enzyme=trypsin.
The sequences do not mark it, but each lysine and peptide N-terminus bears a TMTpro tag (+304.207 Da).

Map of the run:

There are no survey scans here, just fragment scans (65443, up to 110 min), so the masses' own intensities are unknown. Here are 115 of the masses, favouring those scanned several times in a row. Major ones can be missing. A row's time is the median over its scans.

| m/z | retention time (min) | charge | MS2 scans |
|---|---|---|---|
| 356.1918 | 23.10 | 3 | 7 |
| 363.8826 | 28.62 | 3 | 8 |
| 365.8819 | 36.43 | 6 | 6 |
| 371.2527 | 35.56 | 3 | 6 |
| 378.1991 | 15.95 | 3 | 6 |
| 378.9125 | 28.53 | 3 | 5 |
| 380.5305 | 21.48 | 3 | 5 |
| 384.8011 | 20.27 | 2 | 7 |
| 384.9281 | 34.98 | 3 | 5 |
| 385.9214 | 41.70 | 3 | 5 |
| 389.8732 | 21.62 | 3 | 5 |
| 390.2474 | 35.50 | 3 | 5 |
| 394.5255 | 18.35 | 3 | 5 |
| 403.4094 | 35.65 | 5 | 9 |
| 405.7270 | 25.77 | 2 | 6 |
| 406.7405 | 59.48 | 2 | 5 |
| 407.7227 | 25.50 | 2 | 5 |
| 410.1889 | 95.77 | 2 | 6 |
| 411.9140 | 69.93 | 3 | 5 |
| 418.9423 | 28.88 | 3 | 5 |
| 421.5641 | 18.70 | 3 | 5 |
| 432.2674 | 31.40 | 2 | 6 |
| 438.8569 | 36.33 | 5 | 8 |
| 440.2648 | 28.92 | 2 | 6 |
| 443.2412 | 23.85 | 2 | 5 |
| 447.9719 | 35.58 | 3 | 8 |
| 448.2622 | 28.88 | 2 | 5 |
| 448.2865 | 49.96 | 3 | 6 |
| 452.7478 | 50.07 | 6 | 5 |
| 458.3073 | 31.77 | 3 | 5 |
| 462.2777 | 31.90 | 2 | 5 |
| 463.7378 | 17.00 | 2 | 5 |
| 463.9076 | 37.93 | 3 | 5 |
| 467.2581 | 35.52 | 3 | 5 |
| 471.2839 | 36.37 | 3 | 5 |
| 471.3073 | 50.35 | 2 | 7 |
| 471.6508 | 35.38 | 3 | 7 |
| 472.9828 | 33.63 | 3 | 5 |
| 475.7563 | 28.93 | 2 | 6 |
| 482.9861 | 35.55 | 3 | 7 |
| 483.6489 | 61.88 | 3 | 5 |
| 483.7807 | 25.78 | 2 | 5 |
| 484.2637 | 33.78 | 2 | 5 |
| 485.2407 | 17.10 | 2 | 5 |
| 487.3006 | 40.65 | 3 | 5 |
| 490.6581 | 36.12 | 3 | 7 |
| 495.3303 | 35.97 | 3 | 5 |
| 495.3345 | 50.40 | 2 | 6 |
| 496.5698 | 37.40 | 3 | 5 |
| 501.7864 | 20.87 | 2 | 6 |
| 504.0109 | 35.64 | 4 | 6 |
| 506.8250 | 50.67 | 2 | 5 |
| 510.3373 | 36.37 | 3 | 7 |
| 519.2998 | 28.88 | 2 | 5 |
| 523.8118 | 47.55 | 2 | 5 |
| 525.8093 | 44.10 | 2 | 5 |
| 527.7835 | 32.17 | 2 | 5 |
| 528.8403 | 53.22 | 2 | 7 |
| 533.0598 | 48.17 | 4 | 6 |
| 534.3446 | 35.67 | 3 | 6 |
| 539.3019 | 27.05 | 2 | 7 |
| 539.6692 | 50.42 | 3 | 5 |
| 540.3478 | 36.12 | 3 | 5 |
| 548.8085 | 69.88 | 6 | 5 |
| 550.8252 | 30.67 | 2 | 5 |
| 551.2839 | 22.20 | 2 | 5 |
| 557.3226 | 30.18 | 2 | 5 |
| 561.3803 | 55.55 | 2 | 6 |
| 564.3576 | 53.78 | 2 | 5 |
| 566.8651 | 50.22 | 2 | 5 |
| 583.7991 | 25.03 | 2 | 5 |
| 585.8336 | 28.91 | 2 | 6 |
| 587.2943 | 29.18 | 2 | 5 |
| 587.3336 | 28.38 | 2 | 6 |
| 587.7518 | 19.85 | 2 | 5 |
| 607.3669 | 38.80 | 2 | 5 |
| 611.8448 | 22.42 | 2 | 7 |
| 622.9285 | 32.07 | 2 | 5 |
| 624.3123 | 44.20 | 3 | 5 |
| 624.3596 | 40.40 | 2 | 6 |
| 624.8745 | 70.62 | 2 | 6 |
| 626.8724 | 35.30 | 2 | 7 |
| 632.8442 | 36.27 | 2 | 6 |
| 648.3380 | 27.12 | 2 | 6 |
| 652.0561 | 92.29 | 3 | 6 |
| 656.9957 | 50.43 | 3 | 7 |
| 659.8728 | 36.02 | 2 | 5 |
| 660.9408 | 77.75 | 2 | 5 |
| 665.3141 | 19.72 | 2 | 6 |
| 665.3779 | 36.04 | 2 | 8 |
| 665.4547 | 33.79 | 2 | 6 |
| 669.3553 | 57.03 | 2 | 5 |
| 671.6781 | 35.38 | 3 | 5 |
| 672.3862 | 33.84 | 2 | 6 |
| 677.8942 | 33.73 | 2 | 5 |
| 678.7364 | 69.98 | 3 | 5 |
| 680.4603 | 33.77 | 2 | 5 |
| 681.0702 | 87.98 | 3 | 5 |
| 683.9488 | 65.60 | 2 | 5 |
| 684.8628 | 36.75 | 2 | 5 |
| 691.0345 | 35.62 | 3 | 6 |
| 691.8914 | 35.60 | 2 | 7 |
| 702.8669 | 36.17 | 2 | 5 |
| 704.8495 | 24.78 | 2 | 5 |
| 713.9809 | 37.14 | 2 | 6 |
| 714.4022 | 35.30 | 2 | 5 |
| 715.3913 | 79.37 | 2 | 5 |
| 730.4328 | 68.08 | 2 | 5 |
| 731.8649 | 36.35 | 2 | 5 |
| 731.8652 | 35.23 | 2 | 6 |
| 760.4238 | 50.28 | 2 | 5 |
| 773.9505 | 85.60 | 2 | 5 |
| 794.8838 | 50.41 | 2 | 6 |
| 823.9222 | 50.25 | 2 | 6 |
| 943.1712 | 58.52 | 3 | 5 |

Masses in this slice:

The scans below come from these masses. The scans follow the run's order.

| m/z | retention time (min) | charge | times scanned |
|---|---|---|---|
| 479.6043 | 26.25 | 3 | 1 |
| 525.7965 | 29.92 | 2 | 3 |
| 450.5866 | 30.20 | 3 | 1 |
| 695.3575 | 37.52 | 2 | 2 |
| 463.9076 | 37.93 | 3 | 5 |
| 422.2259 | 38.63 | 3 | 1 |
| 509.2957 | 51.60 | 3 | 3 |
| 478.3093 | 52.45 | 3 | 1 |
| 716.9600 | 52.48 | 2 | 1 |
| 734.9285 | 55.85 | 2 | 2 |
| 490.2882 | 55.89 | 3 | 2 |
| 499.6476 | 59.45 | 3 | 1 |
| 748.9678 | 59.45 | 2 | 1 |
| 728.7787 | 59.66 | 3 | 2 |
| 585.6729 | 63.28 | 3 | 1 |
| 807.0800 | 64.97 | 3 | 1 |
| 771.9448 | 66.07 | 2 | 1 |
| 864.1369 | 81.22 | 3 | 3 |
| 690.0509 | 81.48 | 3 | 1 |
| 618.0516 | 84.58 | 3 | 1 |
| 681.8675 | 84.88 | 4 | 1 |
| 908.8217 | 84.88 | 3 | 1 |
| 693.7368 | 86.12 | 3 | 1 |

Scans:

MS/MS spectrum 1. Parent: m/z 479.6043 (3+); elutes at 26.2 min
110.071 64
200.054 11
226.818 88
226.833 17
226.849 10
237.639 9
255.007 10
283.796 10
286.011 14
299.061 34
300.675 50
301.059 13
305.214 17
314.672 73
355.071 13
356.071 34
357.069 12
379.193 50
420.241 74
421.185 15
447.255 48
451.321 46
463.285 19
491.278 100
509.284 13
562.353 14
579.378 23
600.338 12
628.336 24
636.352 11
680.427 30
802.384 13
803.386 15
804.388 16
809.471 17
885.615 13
Candidate: DAHETQK
Posterior probability: 0.99
Peak annotations:
b2: 491.278
b1: 420.241
b3(2+): 314.672
immonium H: 110.071
b4(2+): 379.193
y1: 451.321
y3: 680.427
b3: 628.336
y2: 579.378
a2: 463.285
whole tag: 305.214
y4: 809.471
y2-NH3: 562.353
y6(2+): 509.284
a3: 600.338

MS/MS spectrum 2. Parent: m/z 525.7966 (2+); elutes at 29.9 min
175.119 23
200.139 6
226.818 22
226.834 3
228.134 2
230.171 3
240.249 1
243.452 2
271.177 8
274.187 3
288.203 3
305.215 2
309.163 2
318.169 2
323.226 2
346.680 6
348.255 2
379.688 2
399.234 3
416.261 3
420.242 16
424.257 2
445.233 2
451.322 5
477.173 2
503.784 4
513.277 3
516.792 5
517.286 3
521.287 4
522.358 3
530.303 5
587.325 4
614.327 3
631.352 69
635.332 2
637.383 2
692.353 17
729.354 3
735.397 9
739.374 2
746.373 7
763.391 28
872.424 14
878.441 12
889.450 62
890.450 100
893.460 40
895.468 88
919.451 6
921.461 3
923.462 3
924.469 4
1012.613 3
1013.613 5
Candidate: DTNGALR
Posterior probability: 0.90
Peak annotations:
y6: 631.352
b5: 763.391
y1: 175.119
b4: 692.353
b1: 420.242
a5: 735.397
y2-NH3: 271.177
precursor-H2O(2+): 516.792
y5: 530.303
b2: 521.287
y4: 416.261
y2: 288.203
y4-NH3: 399.234
precursor-NH3(2+): 517.286
y5-NH3: 513.277
y6-NH3: 614.327
b3: 635.332
whole tag: 305.215

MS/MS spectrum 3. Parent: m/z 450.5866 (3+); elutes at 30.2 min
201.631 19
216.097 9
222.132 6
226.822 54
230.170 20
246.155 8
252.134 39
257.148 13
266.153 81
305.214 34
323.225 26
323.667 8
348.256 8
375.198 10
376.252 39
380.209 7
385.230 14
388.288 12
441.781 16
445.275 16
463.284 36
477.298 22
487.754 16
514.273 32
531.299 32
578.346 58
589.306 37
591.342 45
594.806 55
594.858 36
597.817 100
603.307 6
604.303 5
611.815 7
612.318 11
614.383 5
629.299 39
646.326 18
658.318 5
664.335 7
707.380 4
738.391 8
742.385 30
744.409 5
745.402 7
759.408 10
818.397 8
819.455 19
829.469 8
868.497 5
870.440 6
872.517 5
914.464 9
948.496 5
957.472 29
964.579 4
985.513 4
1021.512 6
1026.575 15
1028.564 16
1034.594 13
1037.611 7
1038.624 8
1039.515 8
Candidate: ASQLDEARR
Posterior probability: 0.99
Peak annotations:
y4(2+): 266.153
b3: 591.342
b1: 376.252
y5-NH3: 629.299
b2: 463.284
whole tag: 305.214
y4: 531.299
y4-NH3: 514.273
y6-NH3: 742.385
y8-NH3: 957.472
b5: 819.455
y3(2+): 201.631
y5: 646.326
b2-H2O: 445.275
y8(2+): 487.754
y3-NH3: 385.230
y4-H2O(2+): 257.148
y6: 759.408
int SQ: 216.097
a1: 348.256
y5(2+): 323.667
y6(2+): 380.209
y7-NH3: 870.440
b6: 948.496

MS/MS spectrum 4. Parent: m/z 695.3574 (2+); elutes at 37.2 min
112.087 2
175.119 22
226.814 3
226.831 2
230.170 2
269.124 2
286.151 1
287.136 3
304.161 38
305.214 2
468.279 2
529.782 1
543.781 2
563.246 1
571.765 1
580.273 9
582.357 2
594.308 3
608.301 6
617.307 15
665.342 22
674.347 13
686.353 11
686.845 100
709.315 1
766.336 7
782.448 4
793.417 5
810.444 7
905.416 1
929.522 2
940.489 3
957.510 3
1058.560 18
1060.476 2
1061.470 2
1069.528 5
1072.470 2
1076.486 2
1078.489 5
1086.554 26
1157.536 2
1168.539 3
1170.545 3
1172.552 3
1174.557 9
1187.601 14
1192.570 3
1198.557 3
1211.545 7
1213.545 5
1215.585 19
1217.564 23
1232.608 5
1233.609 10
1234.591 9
Candidate: YRGEFEER
Posterior probability: 0.99
Peak annotations:
precursor-NH3(2+): 686.845
y2: 304.161
b6: 1086.554
y1: 175.119
b7: 1215.585
a6: 1058.560
a7: 1187.601
precursor-H2O(2+): 686.353
y4: 580.273
y6: 766.336
b4: 810.444
b7(2+): 608.301
b6-NH3: 1069.528
b4-NH3: 793.417
a4: 782.448
b5-NH3: 940.489
b5: 957.510
y2-NH3: 287.136
b6(2+): 543.781
b1: 468.279
immonium R-NH3: 112.087
a5: 929.522
whole tag: 305.214
y7-NH3: 905.416
y2-H2O: 286.151
y4-NH3: 563.246
y5: 709.315

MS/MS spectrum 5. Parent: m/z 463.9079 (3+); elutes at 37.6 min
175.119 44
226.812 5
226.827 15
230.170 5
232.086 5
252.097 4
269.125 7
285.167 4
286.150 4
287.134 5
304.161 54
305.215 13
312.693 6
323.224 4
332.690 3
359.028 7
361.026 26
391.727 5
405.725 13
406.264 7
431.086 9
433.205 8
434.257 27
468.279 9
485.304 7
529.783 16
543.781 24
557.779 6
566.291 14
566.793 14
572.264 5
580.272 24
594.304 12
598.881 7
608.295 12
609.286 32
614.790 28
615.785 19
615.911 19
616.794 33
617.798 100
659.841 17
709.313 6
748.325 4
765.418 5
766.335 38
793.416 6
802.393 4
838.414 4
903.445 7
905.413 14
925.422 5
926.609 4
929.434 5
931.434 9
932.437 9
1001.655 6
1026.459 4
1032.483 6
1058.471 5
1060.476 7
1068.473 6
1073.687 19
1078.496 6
Same neutral mass as scan 4, at another charge and at about the same time. Shared peaks include scan 4's b1, b6(2+), b7(2+), y1, y2, y4, y5 and y6.
Candidate: YRGEFEER
Posterior probability: 0.99
Peak annotations:
y2: 304.161
y1: 175.119
y6: 766.335
y4: 580.272
b6(2+): 543.781
y7-NH3: 905.413
b4(2+): 405.725
whole tag: 305.215
b7(2+): 608.295
b1: 468.279
y3: 433.205
b4-NH3: 793.416
y5: 709.313
b2(2+): 312.693
y2-NH3: 287.134
y6-H2O: 748.325
y2-H2O: 286.150
b3-NH3(2+): 332.690

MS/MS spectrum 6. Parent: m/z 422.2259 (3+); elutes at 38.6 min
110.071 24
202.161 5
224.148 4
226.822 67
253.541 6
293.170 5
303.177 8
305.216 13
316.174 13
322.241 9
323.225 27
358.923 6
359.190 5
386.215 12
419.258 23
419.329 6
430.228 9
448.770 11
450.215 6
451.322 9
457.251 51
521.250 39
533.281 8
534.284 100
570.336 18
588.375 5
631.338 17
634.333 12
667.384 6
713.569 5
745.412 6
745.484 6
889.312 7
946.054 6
Candidate: NDPLAM[Oxidation]QR
Posterior probability: 0.99
Peak annotations:
b2: 534.284
y4-CH4SO: 457.251
y4: 521.250
b1: 419.258
y5-CH4SO: 570.336
b3: 631.338
whole tag: 305.216
y5: 634.333
y3-CH4SO: 386.215
y2: 303.177
y3: 450.215

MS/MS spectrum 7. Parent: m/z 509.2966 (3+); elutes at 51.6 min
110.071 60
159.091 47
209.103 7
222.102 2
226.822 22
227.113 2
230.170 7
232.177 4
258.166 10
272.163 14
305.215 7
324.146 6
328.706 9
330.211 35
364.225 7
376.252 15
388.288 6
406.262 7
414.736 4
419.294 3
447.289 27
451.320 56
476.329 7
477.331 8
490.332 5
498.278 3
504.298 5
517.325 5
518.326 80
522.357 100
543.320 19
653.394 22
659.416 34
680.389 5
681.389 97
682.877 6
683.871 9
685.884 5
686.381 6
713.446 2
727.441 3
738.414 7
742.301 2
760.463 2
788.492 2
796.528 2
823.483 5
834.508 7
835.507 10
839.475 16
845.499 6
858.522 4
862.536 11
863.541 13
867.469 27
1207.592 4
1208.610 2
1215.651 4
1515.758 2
Candidate: AAAYWHAK
Posterior probability: 0.99
Peak annotations:
y2: 522.357
b4: 681.389
b3: 518.326
immonium H: 110.071
y1: 451.320
immonium W: 159.091
y3(2+): 330.211
y3: 659.416
b5: 867.469
b2: 447.289
a4: 653.394
a5: 839.475
b1: 376.252
whole tag: 305.215
int HA: 209.103
y4: 845.499
int WH: 324.146
a3: 490.332
y4-NH3(2+): 414.736
a2: 419.294

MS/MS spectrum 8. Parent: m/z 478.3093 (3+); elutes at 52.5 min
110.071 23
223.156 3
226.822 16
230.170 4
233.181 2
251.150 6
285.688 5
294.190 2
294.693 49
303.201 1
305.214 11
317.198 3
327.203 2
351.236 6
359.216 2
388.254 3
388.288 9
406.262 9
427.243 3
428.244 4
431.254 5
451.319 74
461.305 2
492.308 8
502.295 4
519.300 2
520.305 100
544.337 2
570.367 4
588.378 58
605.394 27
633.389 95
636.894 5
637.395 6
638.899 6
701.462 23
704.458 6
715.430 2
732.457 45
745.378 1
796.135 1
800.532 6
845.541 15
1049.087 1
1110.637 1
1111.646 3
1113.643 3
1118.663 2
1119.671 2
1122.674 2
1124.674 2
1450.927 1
Candidate: TNIVLHK
Posterior probability: 0.99
Peak annotations:
b2: 520.305
b3: 633.389
y1: 451.319
y2: 588.378
y2(2+): 294.693
b4: 732.457
a3: 605.394
immonium H: 110.071
y3: 701.462
b5: 845.541
whole tag: 305.214
b1: 406.262
a2: 492.308
int LH: 251.150
y4: 800.532
y3(2+): 351.236
a4: 704.458
b2-H2O: 502.295
y2-H2O: 570.367
int LH-CO: 223.156
b4-NH3: 715.430
int NIV: 327.203

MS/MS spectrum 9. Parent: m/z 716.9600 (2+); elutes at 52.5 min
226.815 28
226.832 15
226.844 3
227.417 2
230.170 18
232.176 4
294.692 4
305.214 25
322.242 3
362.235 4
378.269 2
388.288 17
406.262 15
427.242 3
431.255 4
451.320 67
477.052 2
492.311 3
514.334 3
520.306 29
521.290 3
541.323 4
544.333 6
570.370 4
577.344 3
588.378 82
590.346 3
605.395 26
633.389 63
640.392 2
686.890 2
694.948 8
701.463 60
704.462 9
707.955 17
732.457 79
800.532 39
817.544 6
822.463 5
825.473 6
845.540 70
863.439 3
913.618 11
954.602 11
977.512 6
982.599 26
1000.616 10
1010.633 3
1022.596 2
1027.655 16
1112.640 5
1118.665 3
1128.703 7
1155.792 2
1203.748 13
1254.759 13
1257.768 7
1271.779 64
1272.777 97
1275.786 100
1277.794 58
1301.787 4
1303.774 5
The same neutral mass as scan 8, at another charge and at about the same time. The peaks in common include that scan's b2, b3, b4, b5, y1, y2, y3 and y4.
Candidate: TNIVLHK
Posterior probability: 0.99
Peak annotations:
y2: 588.378
b4: 732.457
b5: 845.540
y1: 451.320
b3: 633.389
y3: 701.463
y4: 800.532
b2: 520.306
b6: 982.599
a3: 605.395
whole tag: 305.214
precursor-H2O(2+): 707.955
y6: 1027.655
b1: 406.262
y5: 913.618
a6: 954.602
a4: 704.462
a5: 817.544
y2-H2O: 570.370
y6(2+): 514.334
y6-NH3: 1010.633
a2: 492.311
a1: 378.269

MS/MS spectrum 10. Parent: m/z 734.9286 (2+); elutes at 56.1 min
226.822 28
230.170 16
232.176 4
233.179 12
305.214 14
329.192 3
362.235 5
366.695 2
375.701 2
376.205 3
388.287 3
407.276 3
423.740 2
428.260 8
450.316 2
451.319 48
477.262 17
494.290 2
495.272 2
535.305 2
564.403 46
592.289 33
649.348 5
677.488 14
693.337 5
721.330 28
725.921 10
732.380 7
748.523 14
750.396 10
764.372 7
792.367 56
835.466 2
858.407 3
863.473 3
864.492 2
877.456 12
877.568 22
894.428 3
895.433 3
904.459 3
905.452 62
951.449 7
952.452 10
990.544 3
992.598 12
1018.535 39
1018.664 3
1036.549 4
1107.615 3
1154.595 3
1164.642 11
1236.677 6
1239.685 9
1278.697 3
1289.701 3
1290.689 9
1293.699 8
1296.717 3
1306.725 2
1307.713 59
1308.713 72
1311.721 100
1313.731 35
Candidate: GDDEAILK
Posterior probability: 0.99
Peak annotations:
b6: 905.452
b5: 792.367
y1: 451.319
y2: 564.403
b7: 1018.535
b3: 592.289
b4: 721.330
y5: 877.568
b2: 477.262
y3: 677.488
whole tag: 305.214
y4: 748.523
y6: 992.598
a6: 877.456
precursor-H2O(2+): 725.921
a5: 764.372
b1: 362.235
a4: 693.337
a7: 990.544
y7: 1107.615
Further peaks fit a co-eluting peptide: TENTIETGVGYSTDVGPR, 3+, precursor 734.04. Ions: y3 329.192, y4 428.260, b2 535.305, b3 649.348, b4 750.396, b5 863.473, y8 894.428, y9 951.449

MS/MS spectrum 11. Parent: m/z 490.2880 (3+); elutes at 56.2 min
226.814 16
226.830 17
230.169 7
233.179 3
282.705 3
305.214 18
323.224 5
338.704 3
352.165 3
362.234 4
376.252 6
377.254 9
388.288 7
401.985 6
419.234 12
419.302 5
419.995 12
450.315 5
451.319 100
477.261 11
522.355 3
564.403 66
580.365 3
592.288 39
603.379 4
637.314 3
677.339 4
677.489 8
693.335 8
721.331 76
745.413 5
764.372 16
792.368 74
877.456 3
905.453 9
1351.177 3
Same neutral mass as scan 10, at another charge and at about the same time. The peaks in common include scan 10's b2, b3, b4, b5, b6, y1, y2 and y3.
Candidate: GDDEAILK
Posterior probability: 0.99
Peak annotations:
y1: 451.319
b4: 721.331
b5: 792.368
y2: 564.403
b3: 592.288
whole tag: 305.214
a5: 764.372
b2: 477.261
b6: 905.453
y3: 677.489
a4: 693.335
b1: 362.234
y2(2+): 282.705
a6: 877.456

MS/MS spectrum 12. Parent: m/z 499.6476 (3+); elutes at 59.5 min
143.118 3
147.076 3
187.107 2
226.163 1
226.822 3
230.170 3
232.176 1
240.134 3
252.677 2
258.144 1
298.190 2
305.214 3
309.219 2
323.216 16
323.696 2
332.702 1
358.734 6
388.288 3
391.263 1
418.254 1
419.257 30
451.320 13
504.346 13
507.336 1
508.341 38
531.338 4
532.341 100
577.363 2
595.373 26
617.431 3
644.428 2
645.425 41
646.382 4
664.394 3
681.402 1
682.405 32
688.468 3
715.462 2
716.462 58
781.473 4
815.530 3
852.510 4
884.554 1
Candidate: NIIAVSSGK
Posterior probability: 0.99
Peak annotations:
b2: 532.341
b4: 716.462
b3: 645.425
y2: 508.341
y4: 682.405
b1: 419.257
y3: 595.373
y1: 451.320
a2: 504.346
y5: 781.473
y6: 852.510
a4: 688.468
whole tag: 305.214
y4-H2O: 664.394
b5: 815.530
a3: 617.431
int AVS-H2O: 240.134
y3-H2O: 577.363
y3(2+): 298.190
int VS: 187.107
y4-H2O(2+): 332.702
int AVS: 258.144
a1: 391.263
b6-H2O: 884.554
y1(2+): 226.163

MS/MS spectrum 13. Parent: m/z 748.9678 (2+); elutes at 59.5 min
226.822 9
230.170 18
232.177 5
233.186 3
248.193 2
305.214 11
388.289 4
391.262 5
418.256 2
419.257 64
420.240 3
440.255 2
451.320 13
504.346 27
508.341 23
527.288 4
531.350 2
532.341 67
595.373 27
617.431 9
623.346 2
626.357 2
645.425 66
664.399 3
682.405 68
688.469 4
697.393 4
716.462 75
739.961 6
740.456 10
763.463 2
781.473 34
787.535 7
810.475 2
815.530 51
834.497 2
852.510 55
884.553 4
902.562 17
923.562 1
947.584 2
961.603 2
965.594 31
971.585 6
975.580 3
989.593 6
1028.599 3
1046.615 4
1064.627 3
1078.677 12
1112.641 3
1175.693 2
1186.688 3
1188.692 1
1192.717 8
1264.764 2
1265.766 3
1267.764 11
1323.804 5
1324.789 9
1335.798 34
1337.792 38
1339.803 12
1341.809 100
Same neutral mass as scan 12, at another charge and at about the same time. Shared peaks include that scan's b4, b5, y1, y2, y3, y4, y5 and y6.
Candidate: NIIAVSSGK
Posterior probability: 0.99
Peak annotations:
b4: 716.462
y4: 682.405
b2: 532.341
b3: 645.425
b1: 419.257
y6: 852.510
b5: 815.530
y5: 781.473
y7: 965.594
y3: 595.373
a2: 504.346
y2: 508.341
b6: 902.562
y1: 451.320
y8: 1078.677
whole tag: 305.214
precursor-NH3(2+): 740.456
a3: 617.431
a5: 787.535
b7: 989.593
b7-H2O: 971.585
precursor-H2O(2+): 739.961
a1: 391.262
a4: 688.469
b8: 1046.615
b6-H2O: 884.553
y4-H2O: 664.399
b8-H2O: 1028.599
y6-H2O: 834.497
y7-H2O: 947.584
y5-H2O: 763.463
a7: 961.603

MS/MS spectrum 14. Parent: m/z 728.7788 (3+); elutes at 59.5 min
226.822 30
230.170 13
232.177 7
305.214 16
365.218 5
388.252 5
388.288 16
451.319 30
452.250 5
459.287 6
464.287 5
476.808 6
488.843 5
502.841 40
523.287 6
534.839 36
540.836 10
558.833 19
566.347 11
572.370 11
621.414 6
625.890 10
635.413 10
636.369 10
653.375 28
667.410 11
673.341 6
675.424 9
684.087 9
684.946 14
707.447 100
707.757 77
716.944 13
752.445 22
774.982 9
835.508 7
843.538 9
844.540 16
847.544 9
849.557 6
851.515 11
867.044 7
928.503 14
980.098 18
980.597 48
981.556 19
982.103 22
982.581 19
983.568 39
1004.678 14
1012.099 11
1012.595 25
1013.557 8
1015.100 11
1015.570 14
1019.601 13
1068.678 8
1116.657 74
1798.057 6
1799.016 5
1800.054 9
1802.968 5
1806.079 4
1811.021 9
Candidate: M[Oxidation]ALKPPAVVSDK
Posterior probability: 0.99
Peak annotations:
precursor-CH4SO(3+): 707.447
y8: 1116.657
b4(2+): 534.839
y1: 451.319
y3: 653.375
y4: 752.445
y8(2+): 558.833
whole tag: 305.214
b4-CH4SO: 1004.678
b8(2+): 716.944
y7: 1019.601
y2: 566.347
b3-CH4SO: 572.370
y5: 851.515
b7(2+): 667.410
b3: 636.369
y9(2+): 774.982
b4: 1068.678
y11(2+): 867.044
b2-CH4SO: 459.287
b2: 523.287
int PPAVV: 464.287
int PPAV: 365.218
b1: 452.250

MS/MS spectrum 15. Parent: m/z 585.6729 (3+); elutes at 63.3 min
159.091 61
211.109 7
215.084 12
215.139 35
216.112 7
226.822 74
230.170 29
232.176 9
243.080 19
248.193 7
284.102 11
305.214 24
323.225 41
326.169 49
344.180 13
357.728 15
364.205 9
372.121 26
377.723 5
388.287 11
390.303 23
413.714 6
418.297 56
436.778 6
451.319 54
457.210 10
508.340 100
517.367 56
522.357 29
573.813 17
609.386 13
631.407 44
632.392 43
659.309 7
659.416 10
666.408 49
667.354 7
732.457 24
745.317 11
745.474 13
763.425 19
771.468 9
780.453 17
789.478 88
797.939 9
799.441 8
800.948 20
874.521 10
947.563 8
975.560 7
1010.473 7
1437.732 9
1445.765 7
Candidate: LVNTGWNGTGK
Posterior probability: 0.99
Peak annotations:
y2: 508.340
b5: 789.478
immonium W: 159.091
b2: 517.367
b1: 418.297
y1: 451.319
y4: 666.408
b3: 631.407
b4: 732.457
whole tag: 305.214
a1: 390.303
y5-NH3: 763.425
y5: 780.453
y3: 609.386
b5-H2O: 771.468
a6: 947.563
b6: 975.560

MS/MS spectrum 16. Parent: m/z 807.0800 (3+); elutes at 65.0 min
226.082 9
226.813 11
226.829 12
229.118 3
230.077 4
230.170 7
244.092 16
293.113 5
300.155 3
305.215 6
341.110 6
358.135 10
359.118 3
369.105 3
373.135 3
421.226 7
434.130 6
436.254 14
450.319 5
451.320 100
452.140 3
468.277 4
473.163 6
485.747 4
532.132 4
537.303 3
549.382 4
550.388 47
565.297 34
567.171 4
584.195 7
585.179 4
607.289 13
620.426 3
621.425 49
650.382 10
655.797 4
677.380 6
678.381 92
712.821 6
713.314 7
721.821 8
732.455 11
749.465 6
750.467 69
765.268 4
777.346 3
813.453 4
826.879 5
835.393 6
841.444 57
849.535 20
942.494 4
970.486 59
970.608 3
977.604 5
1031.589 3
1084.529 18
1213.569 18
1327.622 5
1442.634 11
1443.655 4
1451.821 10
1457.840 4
Candidate: MEIYENENDQVEAVK
Posterior probability: 0.99
Peak annotations:
y1: 451.320
b3: 678.381
y4: 750.467
b5: 970.486
b4: 841.444
y3: 621.425
y2: 550.388
b2: 565.297
y5: 849.535
b7: 1213.569
b6: 1084.529
int EN: 244.092
b1: 436.254
y4-H2O: 732.455
b9: 1442.634
int NEN: 358.135
a3: 650.382
int EN-H2O: 226.082
int END-H2O: 341.110
int NEND: 473.163
whole tag: 305.215
b8: 1327.622
int YE: 293.113
a4: 813.453
a5: 942.494
int ND: 230.077
int VEA: 300.155
int VE: 229.118
int END: 359.118
a2: 537.303
int ENE: 373.135

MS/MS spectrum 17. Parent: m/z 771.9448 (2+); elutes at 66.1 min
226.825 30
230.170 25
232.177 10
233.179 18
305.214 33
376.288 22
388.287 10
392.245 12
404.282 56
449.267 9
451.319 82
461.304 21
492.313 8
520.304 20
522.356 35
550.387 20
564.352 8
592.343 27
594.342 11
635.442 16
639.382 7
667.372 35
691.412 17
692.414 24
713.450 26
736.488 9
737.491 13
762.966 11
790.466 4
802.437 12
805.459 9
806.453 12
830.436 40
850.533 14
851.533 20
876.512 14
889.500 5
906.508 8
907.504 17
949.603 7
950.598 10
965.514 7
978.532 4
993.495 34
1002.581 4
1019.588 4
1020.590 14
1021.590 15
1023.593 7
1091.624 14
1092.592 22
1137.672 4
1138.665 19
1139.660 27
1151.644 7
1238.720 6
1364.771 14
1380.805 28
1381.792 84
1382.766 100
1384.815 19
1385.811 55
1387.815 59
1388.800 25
Candidate: SGAFYYVK
Posterior probability: 0.99
Peak annotations:
y1: 451.319
b5: 830.436
b4: 667.372
b6: 993.495
whole tag: 305.214
y3: 713.450
b3: 520.304
y2: 550.387
y4: 876.512
b1: 392.245
a5: 802.437
b2: 449.267
a3: 492.313
a4: 639.382
y7: 1151.644
Further peaks fit a co-eluting peptide: VGMVNTLAK, 2+, precursor 770.97. Ions: b2 461.304, y2 522.356, b3 592.343, y3 635.442, b4 691.412, y4 736.488, b5 805.459, y5 850.533, b6 906.508, y6 949.603, b7 1019.588

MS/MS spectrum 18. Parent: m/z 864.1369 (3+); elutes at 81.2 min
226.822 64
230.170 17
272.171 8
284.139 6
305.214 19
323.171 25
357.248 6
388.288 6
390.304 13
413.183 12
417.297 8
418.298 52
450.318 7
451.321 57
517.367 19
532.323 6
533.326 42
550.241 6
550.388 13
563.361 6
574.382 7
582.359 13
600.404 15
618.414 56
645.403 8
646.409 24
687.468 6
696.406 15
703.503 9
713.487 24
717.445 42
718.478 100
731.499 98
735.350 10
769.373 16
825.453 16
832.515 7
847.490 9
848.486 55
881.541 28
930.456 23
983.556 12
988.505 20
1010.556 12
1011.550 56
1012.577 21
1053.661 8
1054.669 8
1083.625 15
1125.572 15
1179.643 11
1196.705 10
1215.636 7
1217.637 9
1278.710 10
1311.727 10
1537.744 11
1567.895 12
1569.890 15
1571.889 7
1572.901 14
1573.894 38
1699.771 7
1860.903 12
Candidate: LVTLPPQPWEHYENMK
Posterior probability: 0.99
Peak annotations:
b4: 731.499
y1: 451.321
b3: 618.414
b1: 418.298
int PPQ: 323.171
b4-H2O: 713.487
y12(2+): 930.456
y5: 988.505
b2: 517.367
whole tag: 305.214
y4: 825.453
y9(2+): 769.373
y3: 696.406
b3-H2O: 600.404
y6: 1125.572
a1: 390.304
y2: 582.359
int PWE: 413.183
y9: 1537.744
int PPQPWE: 735.350
a4: 703.503
b7 M+1: 1054.669
b7: 1053.661
int PWEH: 550.241
Further peaks fit a co-eluting peptide: IDLAMYPAVK, 2+, precursor 865.01. Ions: b2 533.326, y2 550.388, b3 646.409, b4 717.445, y4 718.478, b5 848.486, y5 881.541, b6 1011.550, y6 1012.577, y7 1083.625, b8 1179.643, y8 1196.705, b9 1278.710, y9 1311.727

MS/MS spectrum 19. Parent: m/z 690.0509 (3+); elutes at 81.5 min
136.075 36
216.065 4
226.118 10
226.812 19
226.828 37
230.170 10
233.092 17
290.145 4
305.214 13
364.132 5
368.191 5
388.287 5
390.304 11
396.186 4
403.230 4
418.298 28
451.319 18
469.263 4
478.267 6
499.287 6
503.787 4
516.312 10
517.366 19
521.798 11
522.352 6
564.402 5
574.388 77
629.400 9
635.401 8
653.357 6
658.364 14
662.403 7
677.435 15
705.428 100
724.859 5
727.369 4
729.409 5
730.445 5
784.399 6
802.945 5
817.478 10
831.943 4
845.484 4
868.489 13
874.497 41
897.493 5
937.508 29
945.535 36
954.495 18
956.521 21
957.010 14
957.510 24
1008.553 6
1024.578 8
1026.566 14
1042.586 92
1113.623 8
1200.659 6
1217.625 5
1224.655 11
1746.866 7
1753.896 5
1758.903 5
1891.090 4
Candidate: IVGMYSAPAGSTILIDR
Posterior probability: 0.99
Peak annotations:
b4: 705.428
y10: 1042.586
b3: 574.388
y8: 874.497
immonium Y: 136.075
y9: 945.535
b6-H2O: 937.508
b1: 418.298
b2: 517.366
a4: 677.435
b7: 1026.566
whole tag: 305.214
b5: 868.489
y10(2+): 521.798
a1: 390.304
y7: 817.478
y4: 516.312
int PAG: 226.118
y5: 629.400
y10-H2O: 1024.578
y11: 1113.623
y4-NH3: 499.287
y12: 1200.659
b7-H2O: 1008.553
y6: 730.445
y2: 290.145
y3: 403.230

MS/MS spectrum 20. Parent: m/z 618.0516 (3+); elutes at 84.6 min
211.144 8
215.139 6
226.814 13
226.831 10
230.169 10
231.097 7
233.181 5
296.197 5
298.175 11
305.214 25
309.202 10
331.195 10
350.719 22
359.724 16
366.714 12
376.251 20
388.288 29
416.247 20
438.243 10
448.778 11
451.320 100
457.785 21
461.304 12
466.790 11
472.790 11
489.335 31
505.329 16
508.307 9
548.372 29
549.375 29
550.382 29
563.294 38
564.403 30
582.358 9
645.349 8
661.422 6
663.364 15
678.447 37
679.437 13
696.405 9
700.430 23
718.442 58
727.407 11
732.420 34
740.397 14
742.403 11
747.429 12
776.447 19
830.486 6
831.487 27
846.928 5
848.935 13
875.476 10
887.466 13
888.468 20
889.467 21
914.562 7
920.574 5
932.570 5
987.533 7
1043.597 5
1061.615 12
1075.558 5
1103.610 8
Candidate: ALQTLTELNLK
Posterior probability: 0.99
Peak annotations:
y1: 451.320
b4: 718.442
y3: 678.447
b2: 489.335
y2: 564.403
whole tag: 305.214
b4-H2O: 700.430
b1: 376.251
b7: 1061.615
b6-H2O: 914.562
y3-NH3: 661.422
b6: 932.570
y5: 920.574
b7-H2O: 1043.597

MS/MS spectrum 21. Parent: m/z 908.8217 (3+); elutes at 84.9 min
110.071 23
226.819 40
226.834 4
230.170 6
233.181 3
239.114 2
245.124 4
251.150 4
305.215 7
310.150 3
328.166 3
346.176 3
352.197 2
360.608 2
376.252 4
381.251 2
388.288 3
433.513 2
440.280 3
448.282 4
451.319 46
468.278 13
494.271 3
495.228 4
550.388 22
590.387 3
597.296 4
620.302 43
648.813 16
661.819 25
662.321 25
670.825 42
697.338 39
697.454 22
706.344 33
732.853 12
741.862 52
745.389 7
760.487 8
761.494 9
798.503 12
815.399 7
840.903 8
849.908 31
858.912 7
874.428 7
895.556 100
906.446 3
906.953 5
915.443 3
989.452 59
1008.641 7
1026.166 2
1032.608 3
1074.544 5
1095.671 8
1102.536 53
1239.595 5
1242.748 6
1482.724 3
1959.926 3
Candidate: YYNEDLHTAAFSLPTFVK
Posterior probability: 0.99
Peak annotations:
y5: 895.556
b5: 989.452
b6: 1102.536
b10(2+): 741.862
y1: 451.319
b7(2+): 620.302
b8(2+): 670.825
b9-H2O(2+): 697.338
b9(2+): 706.344
b12-H2O(2+): 849.908
b8-H2O(2+) M+1: 662.321
b8-H2O(2+): 661.819
immonium H: 110.071
y2: 550.388
y3: 697.454
b1: 468.278
y4: 798.503
b10-H2O(2+): 732.853
y7: 1095.671
y6: 1008.641
b12(2+): 858.912
b4: 874.428
b3: 745.389
b11(2+): 815.399
whole tag: 305.215
y8: 1242.748
a6: 1074.544
b7: 1239.595
b13-H2O(2+) M+1: 906.953
int LH: 251.150
y5(2+): 448.282
int PTF-H2O: 328.166
int HTA: 310.150
a1: 440.280
b13-H2O(2+): 906.446
int PTF: 346.176
b10: 1482.724
int HT: 239.114
int LHT: 352.197

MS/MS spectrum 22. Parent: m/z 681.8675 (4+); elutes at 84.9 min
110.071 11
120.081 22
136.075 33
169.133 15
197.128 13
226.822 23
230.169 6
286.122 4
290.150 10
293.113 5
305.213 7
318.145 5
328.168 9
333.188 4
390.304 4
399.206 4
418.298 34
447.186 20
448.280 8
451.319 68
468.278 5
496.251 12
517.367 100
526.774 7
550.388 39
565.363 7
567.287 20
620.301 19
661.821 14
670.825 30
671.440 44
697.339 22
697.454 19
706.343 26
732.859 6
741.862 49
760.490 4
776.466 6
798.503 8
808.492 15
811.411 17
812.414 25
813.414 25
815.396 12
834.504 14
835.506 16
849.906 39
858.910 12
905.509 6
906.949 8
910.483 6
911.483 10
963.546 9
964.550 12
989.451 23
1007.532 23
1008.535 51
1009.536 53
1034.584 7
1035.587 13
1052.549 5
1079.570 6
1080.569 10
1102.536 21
Same neutral mass as scan 21, in a different charge state and at about the same time. Shared peaks include that scan's b10(2+), b11(2+), b12(2+), y1, y2, y3, y4 and y5(2+).
Candidate: YYNEDLHTAAFSLPTFVK
Posterior probability: 0.99
Peak annotations:
y1: 451.319
b10(2+): 741.862
y2: 550.388
b12-H2O(2+): 849.906
immonium Y: 136.075
b8(2+): 670.825
b9(2+): 706.343
b5: 989.451
b9-H2O(2+): 697.339
immonium F: 120.081
b6: 1102.536
y3: 697.454
b7(2+): 620.301
b8-H2O(2+): 661.821
b11(2+): 815.396
b12(2+): 858.910
immonium H: 110.071
int AAF: 290.150
y5(2+): 448.280
y4: 798.503
whole tag: 305.213
b10-H2O(2+): 732.859
b1: 468.278

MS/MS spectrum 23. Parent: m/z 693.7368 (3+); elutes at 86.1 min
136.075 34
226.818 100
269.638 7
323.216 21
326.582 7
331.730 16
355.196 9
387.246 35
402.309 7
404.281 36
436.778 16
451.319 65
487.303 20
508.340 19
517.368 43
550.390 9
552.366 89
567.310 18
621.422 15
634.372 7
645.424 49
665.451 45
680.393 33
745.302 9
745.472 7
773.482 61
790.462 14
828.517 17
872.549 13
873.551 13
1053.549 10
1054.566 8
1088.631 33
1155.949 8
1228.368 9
Candidate: VLQQVTDYYLTK
Posterior probability: 0.99
Peak annotations:
y2: 552.366
y1: 451.319
b4: 773.482
b3: 645.424
y3: 665.451
b2: 517.368
b1: 404.281
immonium Y: 136.075
b7: 1088.631
y4: 828.517
b5 M+1: 873.551
b5: 872.549

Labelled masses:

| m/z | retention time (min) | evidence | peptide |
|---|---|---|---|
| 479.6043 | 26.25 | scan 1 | DAHETQK |
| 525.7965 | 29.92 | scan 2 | DTNGALR |
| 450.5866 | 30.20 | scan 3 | ASQLDEARR |
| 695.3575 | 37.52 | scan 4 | YRGEFEER |
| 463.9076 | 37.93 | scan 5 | YRGEFEER |
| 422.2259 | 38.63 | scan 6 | NDPLAM[Oxidation]QR |
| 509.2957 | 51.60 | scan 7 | AAAYWHAK |
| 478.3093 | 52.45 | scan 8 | TNIVLHK |
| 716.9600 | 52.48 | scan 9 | TNIVLHK |
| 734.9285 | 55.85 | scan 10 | GDDEAILK |
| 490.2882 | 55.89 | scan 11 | GDDEAILK |
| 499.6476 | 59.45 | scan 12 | NIIAVSSGK |
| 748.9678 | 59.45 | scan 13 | NIIAVSSGK |
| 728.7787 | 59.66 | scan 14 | M[Oxidation]ALKPPAVVSDK |
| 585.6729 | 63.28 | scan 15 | LVNTGWNGTGK |
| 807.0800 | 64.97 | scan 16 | MEIYENENDQVEAVK |
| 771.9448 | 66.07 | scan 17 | SGAFYYVK |
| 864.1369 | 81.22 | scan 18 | LVTLPPQPWEHYENMK |
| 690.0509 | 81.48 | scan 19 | IVGMYSAPAGSTILIDR |
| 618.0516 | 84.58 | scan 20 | ALQTLTELNLK |
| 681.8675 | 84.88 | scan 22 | YYNEDLHTAAFSLPTFVK |
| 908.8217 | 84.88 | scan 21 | YYNEDLHTAAFSLPTFVK |
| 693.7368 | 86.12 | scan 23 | VLQQVTDYYLTK |